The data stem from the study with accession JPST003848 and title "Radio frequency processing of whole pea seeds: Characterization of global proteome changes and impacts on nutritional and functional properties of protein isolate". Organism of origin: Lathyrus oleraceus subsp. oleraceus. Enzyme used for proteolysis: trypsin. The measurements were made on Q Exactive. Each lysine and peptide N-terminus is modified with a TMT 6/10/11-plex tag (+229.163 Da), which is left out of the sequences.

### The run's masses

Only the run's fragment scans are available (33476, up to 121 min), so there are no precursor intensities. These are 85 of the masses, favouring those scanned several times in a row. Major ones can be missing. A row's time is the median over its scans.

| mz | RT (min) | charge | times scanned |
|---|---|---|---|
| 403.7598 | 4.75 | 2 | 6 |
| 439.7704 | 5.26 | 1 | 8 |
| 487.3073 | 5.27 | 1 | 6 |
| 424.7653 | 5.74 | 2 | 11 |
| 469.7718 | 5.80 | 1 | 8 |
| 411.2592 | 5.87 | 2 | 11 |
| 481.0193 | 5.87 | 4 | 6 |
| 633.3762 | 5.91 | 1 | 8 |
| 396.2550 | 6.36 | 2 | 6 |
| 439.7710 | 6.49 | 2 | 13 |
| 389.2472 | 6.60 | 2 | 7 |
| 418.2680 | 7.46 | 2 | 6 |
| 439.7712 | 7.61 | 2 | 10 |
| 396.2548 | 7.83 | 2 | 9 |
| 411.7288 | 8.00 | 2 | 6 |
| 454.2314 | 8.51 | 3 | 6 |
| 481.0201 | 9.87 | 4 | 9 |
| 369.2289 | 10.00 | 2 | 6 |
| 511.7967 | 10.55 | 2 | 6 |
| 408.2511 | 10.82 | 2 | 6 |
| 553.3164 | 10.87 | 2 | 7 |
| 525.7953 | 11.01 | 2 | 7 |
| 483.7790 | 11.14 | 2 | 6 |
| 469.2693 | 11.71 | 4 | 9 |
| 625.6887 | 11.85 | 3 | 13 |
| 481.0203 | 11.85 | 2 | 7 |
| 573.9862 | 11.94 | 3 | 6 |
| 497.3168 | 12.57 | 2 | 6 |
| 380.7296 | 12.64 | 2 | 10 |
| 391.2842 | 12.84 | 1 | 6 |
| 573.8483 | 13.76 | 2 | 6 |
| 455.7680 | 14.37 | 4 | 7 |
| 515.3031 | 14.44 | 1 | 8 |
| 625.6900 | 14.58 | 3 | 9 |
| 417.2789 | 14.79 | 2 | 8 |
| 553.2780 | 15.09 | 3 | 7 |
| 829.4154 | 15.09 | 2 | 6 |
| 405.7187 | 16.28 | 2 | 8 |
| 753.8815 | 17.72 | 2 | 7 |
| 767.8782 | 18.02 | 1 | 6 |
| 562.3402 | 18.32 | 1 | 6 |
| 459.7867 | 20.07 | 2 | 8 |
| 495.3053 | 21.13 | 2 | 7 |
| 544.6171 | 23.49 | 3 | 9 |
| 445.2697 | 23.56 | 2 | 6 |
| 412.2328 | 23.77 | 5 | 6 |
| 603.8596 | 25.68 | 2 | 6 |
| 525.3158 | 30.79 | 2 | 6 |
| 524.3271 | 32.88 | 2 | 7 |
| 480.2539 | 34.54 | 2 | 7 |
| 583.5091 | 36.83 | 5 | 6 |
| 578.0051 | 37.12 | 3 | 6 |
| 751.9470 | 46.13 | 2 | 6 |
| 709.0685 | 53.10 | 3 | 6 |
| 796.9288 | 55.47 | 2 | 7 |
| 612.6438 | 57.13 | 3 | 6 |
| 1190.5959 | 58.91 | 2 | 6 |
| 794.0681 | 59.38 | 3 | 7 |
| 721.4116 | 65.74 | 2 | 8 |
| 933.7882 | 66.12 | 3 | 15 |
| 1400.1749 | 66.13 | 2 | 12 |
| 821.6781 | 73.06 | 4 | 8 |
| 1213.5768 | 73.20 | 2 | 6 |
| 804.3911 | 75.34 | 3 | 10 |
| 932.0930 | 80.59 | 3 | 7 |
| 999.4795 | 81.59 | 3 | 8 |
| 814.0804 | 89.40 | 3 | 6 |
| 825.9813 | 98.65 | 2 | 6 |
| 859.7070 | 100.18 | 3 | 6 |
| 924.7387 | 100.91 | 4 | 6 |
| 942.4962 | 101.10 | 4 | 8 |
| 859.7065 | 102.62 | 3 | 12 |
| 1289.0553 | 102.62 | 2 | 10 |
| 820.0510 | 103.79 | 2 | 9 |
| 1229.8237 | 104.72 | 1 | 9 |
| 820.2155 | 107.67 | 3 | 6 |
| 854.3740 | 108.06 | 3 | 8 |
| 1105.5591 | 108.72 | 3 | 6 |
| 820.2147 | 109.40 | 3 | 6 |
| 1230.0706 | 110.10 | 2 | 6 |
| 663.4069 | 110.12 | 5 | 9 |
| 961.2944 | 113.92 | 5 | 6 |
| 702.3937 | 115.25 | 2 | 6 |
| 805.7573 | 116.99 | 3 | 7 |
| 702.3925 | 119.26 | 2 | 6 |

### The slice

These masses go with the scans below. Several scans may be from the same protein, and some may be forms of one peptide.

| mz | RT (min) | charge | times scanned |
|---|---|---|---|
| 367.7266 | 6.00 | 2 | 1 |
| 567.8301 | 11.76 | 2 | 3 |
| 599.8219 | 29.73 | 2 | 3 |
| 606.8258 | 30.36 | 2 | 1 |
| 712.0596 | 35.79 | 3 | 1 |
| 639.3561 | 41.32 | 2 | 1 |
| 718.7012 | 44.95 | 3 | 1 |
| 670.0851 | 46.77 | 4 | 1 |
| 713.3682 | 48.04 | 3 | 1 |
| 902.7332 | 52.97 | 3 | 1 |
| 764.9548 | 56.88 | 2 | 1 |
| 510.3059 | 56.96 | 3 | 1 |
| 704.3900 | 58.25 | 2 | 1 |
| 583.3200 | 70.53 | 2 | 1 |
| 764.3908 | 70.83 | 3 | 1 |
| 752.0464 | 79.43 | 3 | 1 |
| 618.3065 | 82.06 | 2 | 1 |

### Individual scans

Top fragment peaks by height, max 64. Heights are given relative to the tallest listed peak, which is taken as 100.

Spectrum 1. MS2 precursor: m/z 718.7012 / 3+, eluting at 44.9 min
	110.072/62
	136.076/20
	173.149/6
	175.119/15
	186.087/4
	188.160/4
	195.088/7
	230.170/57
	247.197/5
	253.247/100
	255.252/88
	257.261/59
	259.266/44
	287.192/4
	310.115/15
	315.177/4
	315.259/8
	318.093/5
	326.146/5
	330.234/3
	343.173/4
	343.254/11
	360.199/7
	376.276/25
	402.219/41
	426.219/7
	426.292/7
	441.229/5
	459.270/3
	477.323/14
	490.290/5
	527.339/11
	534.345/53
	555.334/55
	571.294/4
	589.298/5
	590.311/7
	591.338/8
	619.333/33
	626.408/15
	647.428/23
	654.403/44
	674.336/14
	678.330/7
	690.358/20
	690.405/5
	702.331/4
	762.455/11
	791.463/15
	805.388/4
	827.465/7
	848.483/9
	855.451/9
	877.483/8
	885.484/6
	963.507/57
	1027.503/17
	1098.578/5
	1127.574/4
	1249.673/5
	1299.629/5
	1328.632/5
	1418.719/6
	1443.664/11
Peptide candidates: {"LM[Oxidation]EVHGDYSDDIGTK": "secure, 99%"}
Source protein: a variant or close relative of Small ribosomal subunit protein eS1 (KIW84_046421, A0A9D5AY71)
Peak assignments: immonium H at 110.072; b7-CH4SO at 963.507; intact tag at 230.170; b3-CH4SO at 555.334; y3 at 534.345; b4-CH4SO at 654.403; b3 at 619.333; y1 at 376.276; y4 at 647.428; immonium Y at 136.076; b7 at 1027.503; b5-CH4SO at 791.463; HGD internal at 310.115; y2 at 477.323; y5 at 762.455; b1 at 343.254; b11-CH4SO at 1443.664; b5 at 855.451; b6-CH4SO at 848.483; a3 at 591.338; a1 at 315.259; y6 at 877.483; a5 at 827.465; b2-CH4SO at 426.292; b2 at 490.290; y10 at 1299.629; b10-CH4SO at 1328.632; SDD internal at 318.093; y8 at 1127.574

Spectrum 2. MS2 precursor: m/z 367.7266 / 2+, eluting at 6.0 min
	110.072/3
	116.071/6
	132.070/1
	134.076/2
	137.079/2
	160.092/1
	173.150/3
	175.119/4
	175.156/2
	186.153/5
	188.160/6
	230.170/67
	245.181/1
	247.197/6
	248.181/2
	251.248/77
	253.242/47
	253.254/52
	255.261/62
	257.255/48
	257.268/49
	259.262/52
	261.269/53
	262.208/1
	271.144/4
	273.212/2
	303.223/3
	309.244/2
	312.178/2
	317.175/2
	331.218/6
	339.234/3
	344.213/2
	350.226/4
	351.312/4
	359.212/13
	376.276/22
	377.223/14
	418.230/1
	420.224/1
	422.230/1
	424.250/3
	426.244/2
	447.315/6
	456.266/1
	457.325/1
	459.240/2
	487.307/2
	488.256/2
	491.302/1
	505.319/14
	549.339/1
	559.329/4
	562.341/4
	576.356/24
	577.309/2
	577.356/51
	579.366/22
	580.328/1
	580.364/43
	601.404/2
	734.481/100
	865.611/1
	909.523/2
Peptide candidates: unknown

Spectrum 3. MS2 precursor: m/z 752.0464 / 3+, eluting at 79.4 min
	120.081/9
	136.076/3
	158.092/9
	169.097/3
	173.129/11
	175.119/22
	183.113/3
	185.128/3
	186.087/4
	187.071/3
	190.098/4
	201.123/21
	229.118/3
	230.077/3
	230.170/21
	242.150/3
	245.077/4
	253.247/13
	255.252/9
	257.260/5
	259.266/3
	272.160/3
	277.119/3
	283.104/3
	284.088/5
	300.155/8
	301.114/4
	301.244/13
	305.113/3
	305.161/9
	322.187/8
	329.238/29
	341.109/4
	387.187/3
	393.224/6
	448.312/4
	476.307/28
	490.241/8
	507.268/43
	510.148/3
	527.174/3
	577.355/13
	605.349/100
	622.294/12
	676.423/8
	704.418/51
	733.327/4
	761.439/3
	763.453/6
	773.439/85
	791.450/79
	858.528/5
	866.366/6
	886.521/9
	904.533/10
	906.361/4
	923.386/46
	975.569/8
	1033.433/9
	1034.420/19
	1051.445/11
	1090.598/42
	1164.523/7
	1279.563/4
Peptide candidates: {"VFEVSLADLQGDEDNAFR": "secure, 99%"}
Source protein: Small ribosomal subunit protein eS1 (KIW84_046421, A0A9D5AY71)
Peak assignments: b3 at 605.349; b5-H2O at 773.439; b5 at 791.450; b4 at 704.418; y8 at 923.386; y4 at 507.268; b8 at 1090.598; b1 at 329.238; b2 at 476.307; y1 at 175.119; intact tag at 230.170; SL internal at 201.123; y9-NH3 at 1034.420; a1 at 301.244; a3 at 577.355; y5 at 622.294; y9 at 1051.445; SL-CO internal at 173.129; b6 at 904.533; b6-H2O at 886.521; immonium F at 120.081; y2-NH3 at 305.161; y1-NH3 at 158.092; y9-H2O at 1033.433; y2 at 322.187; b7 at 975.569; y4-NH3 at 490.241; LAD internal at 300.155; a4 at 676.423; y10 at 1164.523; a5 at 763.453; y7 at 866.366; y3 at 393.224; DE internal at 245.077; a2 at 448.312; QG internal at 186.087; y6-H2O at 733.327; y11 at 1279.563; y8-NH3 at 906.361; QGD internal at 301.114; AD internal at 187.071; LQ internal at 242.150; SL-H2O internal at 183.113; LA internal at 185.128; EV internal at 229.118; SLAD internal at 387.187; FE internal at 277.119; SLA internal at 272.160; DN internal at 230.077

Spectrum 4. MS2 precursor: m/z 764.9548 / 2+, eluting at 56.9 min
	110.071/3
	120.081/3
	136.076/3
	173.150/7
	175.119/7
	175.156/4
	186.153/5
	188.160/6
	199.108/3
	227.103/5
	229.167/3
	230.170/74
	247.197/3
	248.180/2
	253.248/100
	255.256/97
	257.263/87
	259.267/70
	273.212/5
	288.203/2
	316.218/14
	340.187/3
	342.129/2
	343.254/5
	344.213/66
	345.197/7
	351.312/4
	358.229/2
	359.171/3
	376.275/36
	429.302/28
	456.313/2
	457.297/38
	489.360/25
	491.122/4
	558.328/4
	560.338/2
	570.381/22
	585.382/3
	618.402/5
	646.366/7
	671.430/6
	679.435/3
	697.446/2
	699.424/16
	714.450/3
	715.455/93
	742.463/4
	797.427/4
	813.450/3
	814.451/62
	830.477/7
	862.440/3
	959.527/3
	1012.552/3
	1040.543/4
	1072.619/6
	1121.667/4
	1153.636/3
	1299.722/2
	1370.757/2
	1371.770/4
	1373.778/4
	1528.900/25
Peptide candidates: {"NILEDPELK": "secure, 99%"}
Source protein: Monothiol glutaredoxin-S15 (KIW84_058279, A0A9D4X3F2)
Peak assignments: y4 at 715.455; intact tag at 230.170; b1 at 344.213; b5 at 814.451; b2 at 457.297; y1 at 376.275; a2 at 429.302; y2 at 489.360; p at 1528.900; b3 at 570.381; b4 at 699.424; a1 at 316.218; y5 at 830.477; a4 at 671.430; PE internal at 227.103; y3 at 618.402; b7 at 1040.543; b5-NH3 at 797.427; a7 at 1012.552; y6 at 959.527; PE-CO internal at 199.108; y5-NH3 at 813.450; PEL internal at 340.187; b8 at 1153.636; y4-H2O at 697.446; y4 2+ at 358.229; EDP internal at 342.129

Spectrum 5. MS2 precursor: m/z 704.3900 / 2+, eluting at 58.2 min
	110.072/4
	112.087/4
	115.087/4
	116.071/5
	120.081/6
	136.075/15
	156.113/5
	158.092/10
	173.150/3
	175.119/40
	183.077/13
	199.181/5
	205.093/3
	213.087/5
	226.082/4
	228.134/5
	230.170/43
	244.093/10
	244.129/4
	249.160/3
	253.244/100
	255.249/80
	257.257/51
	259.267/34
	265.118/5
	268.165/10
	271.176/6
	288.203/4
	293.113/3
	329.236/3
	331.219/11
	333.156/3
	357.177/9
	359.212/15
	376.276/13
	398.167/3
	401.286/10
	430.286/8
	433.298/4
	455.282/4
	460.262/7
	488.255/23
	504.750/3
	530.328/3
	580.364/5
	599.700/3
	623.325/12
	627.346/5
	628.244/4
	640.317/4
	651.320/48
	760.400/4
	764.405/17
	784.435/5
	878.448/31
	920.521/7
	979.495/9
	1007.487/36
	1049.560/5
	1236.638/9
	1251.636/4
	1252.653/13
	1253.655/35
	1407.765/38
Peptide candidates: {"EEYINELIR": "secure, 99%"}
Source protein: 60S ribosomal protein L7-4 (KIW84_013959, A0A9D5GYW1)
Peak assignments: b3 at 651.320; intact tag at 230.170; y1 at 175.119; p at 1407.765; b6 at 1007.487; b5 at 878.448; b2 at 488.255; b4 at 764.405; b1 at 359.212; immonium Y at 136.075; a3 at 623.325; a1 at 331.219; y3 at 401.286; y1-NH3 at 158.092; INE internal at 357.177; a6 at 979.495; y7 at 920.521; a2 at 460.262; y2-NH3 at 271.176; y8 at 1049.560; y5-NH3 at 627.346; y2 at 288.203; immonium R-NH3 at 112.087; y4 at 530.328

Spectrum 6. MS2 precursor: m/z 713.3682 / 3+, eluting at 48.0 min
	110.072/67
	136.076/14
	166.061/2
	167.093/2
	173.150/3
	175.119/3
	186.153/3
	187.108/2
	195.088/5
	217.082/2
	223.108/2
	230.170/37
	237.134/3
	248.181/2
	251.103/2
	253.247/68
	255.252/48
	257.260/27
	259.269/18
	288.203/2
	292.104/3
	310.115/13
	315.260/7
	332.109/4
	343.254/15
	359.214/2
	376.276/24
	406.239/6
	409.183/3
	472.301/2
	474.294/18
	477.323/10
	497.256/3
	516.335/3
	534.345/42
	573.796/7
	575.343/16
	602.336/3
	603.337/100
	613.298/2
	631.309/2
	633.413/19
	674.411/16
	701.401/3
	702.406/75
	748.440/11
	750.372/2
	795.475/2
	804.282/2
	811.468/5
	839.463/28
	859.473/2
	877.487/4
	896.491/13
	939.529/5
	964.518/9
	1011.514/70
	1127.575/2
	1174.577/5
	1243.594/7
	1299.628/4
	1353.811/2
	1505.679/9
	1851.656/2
Peptide candidates: {"LMEVHGDYSEDVGTK": "secure, 99%"}
Source protein: Small ribosomal subunit protein eS1 (KIW84_046421, A0A9D5AY71)
Peak assignments: b3 at 603.337; b4 at 702.406; b7 at 1011.514; immonium H at 110.072; y3 at 534.345; intact tag at 230.170; b5 at 839.463; y1 at 376.276; y4 at 633.413; b2 at 474.294; a3 at 575.343; a4 at 674.411; b1 at 343.254; immonium Y at 136.076; b6 at 896.491; HGD internal at 310.115; y5 at 748.440; y2 at 477.323; y7 at 964.518; b11 at 1505.679; b9-H2O at 1243.594; a1 at 315.260; b8 at 1174.577; HG internal at 195.088; a5 at 811.468; y10 at 1299.628; y6 at 877.487; SED internal at 332.109; y3-H2O at 516.335; VH internal at 237.134; VHGD internal at 409.183; b7-H2O 2+ at 497.256; YS-CO internal at 223.108; b9 2+ at 631.309; YS internal at 251.103; y8 at 1127.575; y6-H2O at 859.473; y9-NH3 2+ at 613.298; SE internal at 217.082; HG-CO internal at 167.093

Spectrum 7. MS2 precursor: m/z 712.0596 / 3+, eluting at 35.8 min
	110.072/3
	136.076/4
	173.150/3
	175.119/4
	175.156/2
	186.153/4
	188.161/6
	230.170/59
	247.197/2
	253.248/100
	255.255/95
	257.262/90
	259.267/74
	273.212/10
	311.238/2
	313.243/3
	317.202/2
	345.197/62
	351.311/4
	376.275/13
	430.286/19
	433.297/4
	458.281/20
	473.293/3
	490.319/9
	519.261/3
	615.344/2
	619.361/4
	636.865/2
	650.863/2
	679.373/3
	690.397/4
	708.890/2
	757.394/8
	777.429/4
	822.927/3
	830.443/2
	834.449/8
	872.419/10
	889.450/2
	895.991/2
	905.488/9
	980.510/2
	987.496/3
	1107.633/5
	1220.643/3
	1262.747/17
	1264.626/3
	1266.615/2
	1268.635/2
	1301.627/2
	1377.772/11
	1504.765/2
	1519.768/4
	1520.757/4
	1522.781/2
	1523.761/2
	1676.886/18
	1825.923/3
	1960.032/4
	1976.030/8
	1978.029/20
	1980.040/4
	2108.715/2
Peptide candidates: {"DIPSDDKAGSAENK": "secure, 99%"}
Source protein: STI1/HOP DP domain-containing protein (KIW84_056463, A0A9D4X3A9)
Peak assignments: b1 at 345.197; intact tag at 230.170; b2 at 458.281; a2 at 430.286; y12 at 1676.886; y8 at 1262.747; y1 at 376.275; y9 at 1377.772; b6 at 872.419; y2 at 490.319; y7 at 905.488; y6 at 834.449; b5 at 757.394; y5 at 777.429; y4 at 690.397; y3 at 619.361; b9 2+ at 679.373; b12 2+ at 822.927; y2-NH3 at 473.293; b7 2+ at 615.344; b8 2+ at 650.863; a1 at 317.202

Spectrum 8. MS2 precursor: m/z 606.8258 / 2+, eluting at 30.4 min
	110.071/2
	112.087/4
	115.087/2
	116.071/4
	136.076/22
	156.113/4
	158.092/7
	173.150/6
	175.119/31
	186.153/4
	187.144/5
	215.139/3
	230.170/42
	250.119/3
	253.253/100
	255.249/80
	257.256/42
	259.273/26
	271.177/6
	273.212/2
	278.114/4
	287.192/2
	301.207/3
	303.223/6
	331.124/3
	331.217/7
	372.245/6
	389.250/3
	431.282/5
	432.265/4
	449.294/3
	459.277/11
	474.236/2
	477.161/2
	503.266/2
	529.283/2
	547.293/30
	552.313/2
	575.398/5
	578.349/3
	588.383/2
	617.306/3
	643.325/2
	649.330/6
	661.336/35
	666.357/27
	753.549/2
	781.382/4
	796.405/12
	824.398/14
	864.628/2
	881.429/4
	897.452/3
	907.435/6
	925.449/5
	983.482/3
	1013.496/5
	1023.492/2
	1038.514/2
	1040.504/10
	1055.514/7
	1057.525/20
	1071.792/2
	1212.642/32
Peptide candidates: {"TTDNYTLR": "secure, 99%"}
Source protein: Small ribosomal subunit protein eS1 (KIW84_046421, A0A9D5AY71)
Peak assignments: intact tag at 230.170; b4 at 661.336; p at 1212.642; y1 at 175.119; b3 at 547.293; y5 at 666.357; immonium Y at 136.076; b5 at 824.398; a5 at 796.405; b1 at 331.217; y1-NH3 at 158.092; b6-H2O at 907.435; y2-NH3 at 271.177; y5-NH3 at 649.330; a1 at 303.223; b6 at 925.449; b2 at 432.265; immonium R-NH3 at 112.087; y6 at 781.382; a6 at 897.452; TDN internal at 331.124; y3 at 389.250; b4-H2O at 643.325; y4 at 552.313; b3-H2O at 529.283

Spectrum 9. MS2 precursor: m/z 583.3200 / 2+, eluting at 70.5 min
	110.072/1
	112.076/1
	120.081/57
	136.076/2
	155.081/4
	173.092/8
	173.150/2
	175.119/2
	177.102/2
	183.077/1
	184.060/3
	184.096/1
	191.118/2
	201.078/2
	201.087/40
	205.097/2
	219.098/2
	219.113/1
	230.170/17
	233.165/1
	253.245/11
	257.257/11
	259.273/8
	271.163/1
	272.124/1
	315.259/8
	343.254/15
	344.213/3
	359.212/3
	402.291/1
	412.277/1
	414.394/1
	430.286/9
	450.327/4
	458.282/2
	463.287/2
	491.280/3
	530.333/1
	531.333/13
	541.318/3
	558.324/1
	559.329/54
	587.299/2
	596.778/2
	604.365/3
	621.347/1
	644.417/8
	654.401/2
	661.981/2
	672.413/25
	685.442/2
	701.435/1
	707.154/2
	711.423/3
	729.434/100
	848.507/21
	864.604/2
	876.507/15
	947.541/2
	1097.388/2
Peptide candidates: {"LSELGFAEA": "secure, 99%"}
Source protein: L-ascorbate peroxidase, cytosolic (APX1, P48534)
Peak assignments: b5 at 729.434; immonium F at 120.081; b3 at 559.329; y2-H2O at 201.087; b4 at 672.413; a6 at 848.507; intact tag at 230.170; b6 at 876.507; b1 at 343.254; a3 at 531.333; b2 at 430.286; a1 at 315.259; a4 at 644.417; b3-H2O at 541.318; b5-H2O at 711.423; FA-CO internal at 191.118; b7 at 947.541; GF-CO internal at 177.102; y2 at 219.098; b4-H2O at 654.401; GF internal at 205.097; FA internal at 219.113; a2 at 402.291; a5 at 701.435; b2-H2O at 412.277; y3-H2O at 272.124

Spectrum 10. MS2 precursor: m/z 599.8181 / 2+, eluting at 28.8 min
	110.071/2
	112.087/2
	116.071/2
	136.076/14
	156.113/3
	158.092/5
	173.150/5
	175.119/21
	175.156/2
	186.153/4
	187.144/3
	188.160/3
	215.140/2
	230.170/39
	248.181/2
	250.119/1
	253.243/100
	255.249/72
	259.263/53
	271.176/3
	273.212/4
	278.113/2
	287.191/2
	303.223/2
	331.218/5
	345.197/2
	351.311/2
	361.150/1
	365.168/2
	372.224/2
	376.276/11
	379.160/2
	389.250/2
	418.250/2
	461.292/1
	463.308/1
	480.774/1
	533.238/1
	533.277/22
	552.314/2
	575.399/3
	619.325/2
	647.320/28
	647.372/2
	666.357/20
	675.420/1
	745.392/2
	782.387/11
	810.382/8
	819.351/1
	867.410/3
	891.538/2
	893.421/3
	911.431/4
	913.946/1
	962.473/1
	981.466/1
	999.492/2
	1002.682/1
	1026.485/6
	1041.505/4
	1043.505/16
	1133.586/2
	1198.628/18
Peptide candidates: {"TSDNYTLR": "secure, 99%"}
Source protein: a variant or close relative of Small ribosomal subunit protein eS1 (KIW84_046421, A0A9D5AY71)
Peak assignments: intact tag at 230.170; b4 at 647.320; b3 at 533.277; y1 at 175.119; y5 at 666.357; p at 1198.628; immonium Y at 136.076; a5 at 782.387; b5 at 810.382; b1 at 331.218; y1-NH3 at 158.092; b6 at 911.431; b6-H2O at 893.421; y2-NH3 at 271.176; y3-NH3 at 372.224; y4 at 552.314; immonium R-NH3 at 112.087; b2 at 418.250; a1 at 303.223; a4 at 619.325; y3 at 389.250; NYT internal at 379.160; NYT-H2O internal at 361.150

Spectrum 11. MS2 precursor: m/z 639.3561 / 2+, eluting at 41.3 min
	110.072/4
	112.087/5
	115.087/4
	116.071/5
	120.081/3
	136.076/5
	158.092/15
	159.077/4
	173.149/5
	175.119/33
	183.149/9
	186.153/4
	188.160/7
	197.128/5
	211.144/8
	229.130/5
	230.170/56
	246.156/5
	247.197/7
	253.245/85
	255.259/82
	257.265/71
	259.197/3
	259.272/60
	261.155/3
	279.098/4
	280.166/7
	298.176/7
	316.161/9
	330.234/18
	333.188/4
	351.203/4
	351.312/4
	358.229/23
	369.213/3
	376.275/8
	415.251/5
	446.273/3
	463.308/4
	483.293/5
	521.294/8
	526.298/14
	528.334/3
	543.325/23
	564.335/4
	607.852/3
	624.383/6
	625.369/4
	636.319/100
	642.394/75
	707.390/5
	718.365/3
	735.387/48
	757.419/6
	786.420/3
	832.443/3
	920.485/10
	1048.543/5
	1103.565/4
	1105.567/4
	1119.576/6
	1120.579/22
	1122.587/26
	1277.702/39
Peptide candidates: {"QYDVPLSAR": "secure, 99%"}
Source protein: Monothiol glutaredoxin-S15 (KIW84_058279, A0A9D4X3F2)
Peak assignments: b3 at 636.319; y6 at 642.394; intact tag at 230.170; b4 at 735.387; p at 1277.702; y1 at 175.119; y5 at 543.325; b1 at 358.229; a1 at 330.234; y1-NH3 at 158.092; y5-NH3 at 526.298; y8 at 920.485; y3-NH3 at 316.161; PL-CO internal at 183.149; PL internal at 211.144; b2 at 521.294; PLS-H2O internal at 280.166; PLS internal at 298.176; y7 at 757.419; y6-H2O at 624.383; a4 at 707.390; y2-NH3 at 229.130; immonium R-NH3 at 112.087; VP internal at 197.128; y2 at 246.156; immonium Y at 136.076; y6-NH3 at 625.369; y3 at 333.188; YD internal at 279.098; SA internal at 159.077; b5 at 832.443; b4-NH3 at 718.365; y4 at 446.273; PLSA internal at 369.213

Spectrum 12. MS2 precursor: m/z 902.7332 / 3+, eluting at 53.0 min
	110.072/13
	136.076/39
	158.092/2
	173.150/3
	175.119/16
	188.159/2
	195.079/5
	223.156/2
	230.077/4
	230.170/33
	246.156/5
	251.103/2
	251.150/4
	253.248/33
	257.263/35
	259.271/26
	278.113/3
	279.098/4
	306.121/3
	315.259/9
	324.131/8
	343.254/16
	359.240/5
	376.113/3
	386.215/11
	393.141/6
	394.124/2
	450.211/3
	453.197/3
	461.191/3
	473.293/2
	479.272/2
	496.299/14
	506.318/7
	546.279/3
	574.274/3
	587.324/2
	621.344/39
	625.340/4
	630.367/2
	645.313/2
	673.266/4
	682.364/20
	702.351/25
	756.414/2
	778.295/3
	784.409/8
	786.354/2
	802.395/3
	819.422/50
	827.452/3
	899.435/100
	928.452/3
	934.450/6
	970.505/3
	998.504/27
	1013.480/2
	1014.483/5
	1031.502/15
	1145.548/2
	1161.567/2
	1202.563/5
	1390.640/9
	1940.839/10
Peptide candidates: no peptide assigned

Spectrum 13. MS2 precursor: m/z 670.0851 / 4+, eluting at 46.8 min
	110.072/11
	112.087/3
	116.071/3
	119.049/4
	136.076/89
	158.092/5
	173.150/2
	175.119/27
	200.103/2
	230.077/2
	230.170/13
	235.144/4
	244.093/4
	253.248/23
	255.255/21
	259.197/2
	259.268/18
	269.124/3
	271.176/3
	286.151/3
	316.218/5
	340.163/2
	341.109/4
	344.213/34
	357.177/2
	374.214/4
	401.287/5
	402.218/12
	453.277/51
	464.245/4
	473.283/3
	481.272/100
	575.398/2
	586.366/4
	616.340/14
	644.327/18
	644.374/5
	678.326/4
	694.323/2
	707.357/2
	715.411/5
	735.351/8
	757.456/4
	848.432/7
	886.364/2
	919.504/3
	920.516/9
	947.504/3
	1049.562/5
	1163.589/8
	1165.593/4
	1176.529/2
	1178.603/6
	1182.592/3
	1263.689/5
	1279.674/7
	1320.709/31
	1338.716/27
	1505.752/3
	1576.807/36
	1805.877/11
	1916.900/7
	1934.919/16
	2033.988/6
Against scan 5, the neutral mass is about 1269.55 Da heavier. The peaks in common include that scan's y1, y3, y7 and y8.
Peptide candidates: {"NHYVEGGDAGNREEYINELIR": "secure, 99%"}
Source protein: 60S ribosomal protein L7-4 (KIW84_013959, A0A9D5GYW1)
Peak assignments: b2 at 481.272; immonium Y at 136.076; a2 at 453.277; y13 at 1576.807; b1 at 344.213; y1 at 175.119; y17 at 1934.919; a3 at 616.340; intact tag at 230.170; y16 at 1805.877; immonium H at 110.072; y7 at 920.516; y17-H2O at 1916.900; y9 at 1178.603; y5 at 644.374; y8 at 1049.562; y3 at 401.287; y1-NH3 at 158.092; a1 at 316.218; NE internal at 244.093; b2-NH3 at 464.245; y6 at 757.456; RE internal at 286.151; y2-NH3 at 271.176; immonium R-NH3 at 112.087; INE internal at 357.177; GGD internal at 230.077

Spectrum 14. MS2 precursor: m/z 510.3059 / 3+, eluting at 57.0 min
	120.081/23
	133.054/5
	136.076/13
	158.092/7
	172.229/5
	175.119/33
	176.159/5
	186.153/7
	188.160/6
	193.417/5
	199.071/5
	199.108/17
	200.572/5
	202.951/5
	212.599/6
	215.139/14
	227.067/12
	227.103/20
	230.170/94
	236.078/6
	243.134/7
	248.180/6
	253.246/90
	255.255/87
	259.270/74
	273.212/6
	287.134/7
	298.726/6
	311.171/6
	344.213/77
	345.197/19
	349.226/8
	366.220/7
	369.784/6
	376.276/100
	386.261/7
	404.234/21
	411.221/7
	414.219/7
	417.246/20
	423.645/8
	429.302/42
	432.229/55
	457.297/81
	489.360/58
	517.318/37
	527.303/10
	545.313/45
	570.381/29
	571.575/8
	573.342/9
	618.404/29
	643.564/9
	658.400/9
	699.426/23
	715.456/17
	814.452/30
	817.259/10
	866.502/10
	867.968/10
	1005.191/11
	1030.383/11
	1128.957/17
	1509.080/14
The same neutral mass as scan 4, in a different charge state and at about the same time. Shared peaks include scan 4's b2, b3, b4, b5, y1, y2, y3 and y4.
Peptide candidates: {"NILEDPELK": "secure, 99%"}
Source protein: Monothiol glutaredoxin-S15 (KIW84_058279, A0A9D4X3F2)
Peak assignments: y1 at 376.276; intact tag at 230.170; b2 at 457.297; b1 at 344.213; y2 at 489.360; a2 at 429.302; b5 at 814.452; y3 at 618.404; b3 at 570.381; b4 at 699.426; y4 at 715.456; y4-H2O 2+ at 349.226

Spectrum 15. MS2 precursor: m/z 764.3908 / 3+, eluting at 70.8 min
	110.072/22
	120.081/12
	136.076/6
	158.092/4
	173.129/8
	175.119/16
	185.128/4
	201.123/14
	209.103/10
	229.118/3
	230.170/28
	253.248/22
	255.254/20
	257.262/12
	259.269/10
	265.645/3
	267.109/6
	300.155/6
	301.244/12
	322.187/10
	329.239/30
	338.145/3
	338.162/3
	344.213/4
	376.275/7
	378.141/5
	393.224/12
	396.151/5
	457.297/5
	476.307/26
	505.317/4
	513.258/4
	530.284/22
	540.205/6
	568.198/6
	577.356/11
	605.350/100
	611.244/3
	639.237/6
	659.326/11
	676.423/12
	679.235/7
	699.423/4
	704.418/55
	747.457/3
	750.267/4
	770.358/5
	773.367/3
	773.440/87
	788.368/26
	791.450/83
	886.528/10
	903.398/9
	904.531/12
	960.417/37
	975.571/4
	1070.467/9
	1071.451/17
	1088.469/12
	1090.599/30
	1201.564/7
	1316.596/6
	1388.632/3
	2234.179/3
Peptide candidates: {"VFEVSLADLQGDEEHAFR": "secure, 99%"}
Source protein: a variant or close relative of Small ribosomal subunit protein eS1 (KIW84_046421, A0A9D5AY71)
Peak assignments: b3 at 605.350; b5-H2O at 773.440; b5 at 791.450; b4 at 704.418; y8 at 960.417; b8 at 1090.599; b1 at 329.239; intact tag at 230.170; b2 at 476.307; y6 at 788.368; immonium H at 110.072; y4 at 530.284; y9-NH3 at 1071.451; y1 at 175.119; SL internal at 201.123; a1 at 301.244; a4 at 676.423; b6 at 904.531; y9 at 1088.469; y3 at 393.224; immonium F at 120.081; y5 at 659.326; a3 at 577.356; y2 at 322.187; b6-H2O at 886.528; HA internal at 209.103; y7 at 903.398; y9-H2O at 1070.467; SL-CO internal at 173.129; y10 at 1201.564; EH internal at 267.109; LAD internal at 300.155; y11 at 1316.596; y6-H2O at 770.358; EEH internal at 396.151; EEH-H2O internal at 378.141; b7 at 975.571; y1-NH3 at 158.092; LA internal at 185.128; y4-NH3 at 513.258; EHA internal at 338.145; y4 2+ at 265.645; EV internal at 229.118

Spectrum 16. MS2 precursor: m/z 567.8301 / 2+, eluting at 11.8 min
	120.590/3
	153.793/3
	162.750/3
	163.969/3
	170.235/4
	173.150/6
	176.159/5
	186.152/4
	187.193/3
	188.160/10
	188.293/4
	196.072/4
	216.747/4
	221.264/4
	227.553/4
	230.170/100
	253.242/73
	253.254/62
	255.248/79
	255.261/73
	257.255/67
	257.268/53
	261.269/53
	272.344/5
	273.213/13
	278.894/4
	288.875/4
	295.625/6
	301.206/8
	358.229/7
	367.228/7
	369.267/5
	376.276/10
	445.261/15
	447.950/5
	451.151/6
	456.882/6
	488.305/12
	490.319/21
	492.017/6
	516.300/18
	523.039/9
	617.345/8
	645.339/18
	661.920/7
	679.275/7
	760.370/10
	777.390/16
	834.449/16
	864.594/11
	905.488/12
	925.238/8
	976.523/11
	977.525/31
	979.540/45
Relative to scan 7, the neutral mass is about 999.51 Da lighter. Recurring here: scan 7's y1, y2 and y6.
Peptide candidates: {"AGSAENK": "probable, 90%"}
Source protein: STI1/HOP DP domain-containing protein (KIW84_056463, A0A9D4X3A9)
Peak assignments: intact tag at 230.170; y2 at 490.319; b4 at 516.300; b5 at 645.339; y6 at 834.449; b3 at 445.261; a1 at 273.213; a4 at 488.305; y1 at 376.276; a5 at 617.345; b1 at 301.206; b2 at 358.229

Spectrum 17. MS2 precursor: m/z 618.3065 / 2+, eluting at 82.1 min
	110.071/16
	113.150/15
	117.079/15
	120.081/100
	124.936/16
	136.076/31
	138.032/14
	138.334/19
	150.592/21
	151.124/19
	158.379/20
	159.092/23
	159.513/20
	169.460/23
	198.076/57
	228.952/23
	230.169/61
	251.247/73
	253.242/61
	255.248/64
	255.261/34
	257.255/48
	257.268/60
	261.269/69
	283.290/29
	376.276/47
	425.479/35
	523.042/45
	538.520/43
Peptide candidates: unassigned

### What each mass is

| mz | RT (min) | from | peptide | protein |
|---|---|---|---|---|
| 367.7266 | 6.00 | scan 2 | unassigned | - |
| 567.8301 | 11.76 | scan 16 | AGSAENK | STI1/HOP DP domain-containing protein (A0A9D4X3A9) |
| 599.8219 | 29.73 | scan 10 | TSDNYTLR | a variant or close relative of Small ribosomal subunit protein eS1 (A0A9D5AY71) |
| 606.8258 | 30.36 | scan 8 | TTDNYTLR | Small ribosomal subunit protein eS1 (A0A9D5AY71) |
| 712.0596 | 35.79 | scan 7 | DIPSDDKAGSAENK | STI1/HOP DP domain-containing protein (A0A9D4X3A9) |
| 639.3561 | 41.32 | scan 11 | QYDVPLSAR | Monothiol glutaredoxin-S15 (A0A9D4X3F2) |
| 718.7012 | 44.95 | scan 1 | LM[Oxidation]EVHGDYSDDIGTK | a variant or close relative of Small ribosomal subunit protein eS1 (A0A9D5AY71) |
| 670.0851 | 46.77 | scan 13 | NHYVEGGDAGNREEYINELIR | 60S ribosomal protein L7-4 (A0A9D5GYW1) |
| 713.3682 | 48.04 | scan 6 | LMEVHGDYSEDVGTK | Small ribosomal subunit protein eS1 (A0A9D5AY71) |
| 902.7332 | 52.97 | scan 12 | unassigned | - |
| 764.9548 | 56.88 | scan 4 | NILEDPELK | Monothiol glutaredoxin-S15 (A0A9D4X3F2) |
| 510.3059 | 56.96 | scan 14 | NILEDPELK | Monothiol glutaredoxin-S15 (A0A9D4X3F2) |
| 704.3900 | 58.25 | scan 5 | EEYINELIR | 60S ribosomal protein L7-4 (A0A9D5GYW1) |
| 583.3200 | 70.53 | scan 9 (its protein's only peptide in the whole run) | LSELGFAEA | APX1 (rests on one peptide) |
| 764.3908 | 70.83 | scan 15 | VFEVSLADLQGDEEHAFR | a variant or close relative of Small ribosomal subunit protein eS1 (A0A9D5AY71) |
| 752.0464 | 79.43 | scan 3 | VFEVSLADLQGDEDNAFR | Small ribosomal subunit protein eS1 (A0A9D5AY71) |
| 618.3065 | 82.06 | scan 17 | unassigned | - |

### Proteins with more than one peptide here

- Scans 1, 3, 6, 8, 10 and 15: 6 peptides of Small ribosomal subunit protein eS1 (KIW84_046421, A0A9D5AY71) or of its close relatives.
- Scans 4, 11 and 14: 2 peptides of Monothiol glutaredoxin-S15 (KIW84_058279, A0A9D4X3F2). These scans cover residues 93-110 of its 158 residues.
- Scans 5 and 13: 2 peptides of 60S ribosomal protein L7-4 (KIW84_013959, A0A9D5GYW1). These scans cover residues 221-241 of its 244 residues.
- Scans 7 and 16: 2 peptides of STI1/HOP DP domain-containing protein (KIW84_056463, A0A9D4X3A9). These scans cover residues 8-21 of its 347 residues.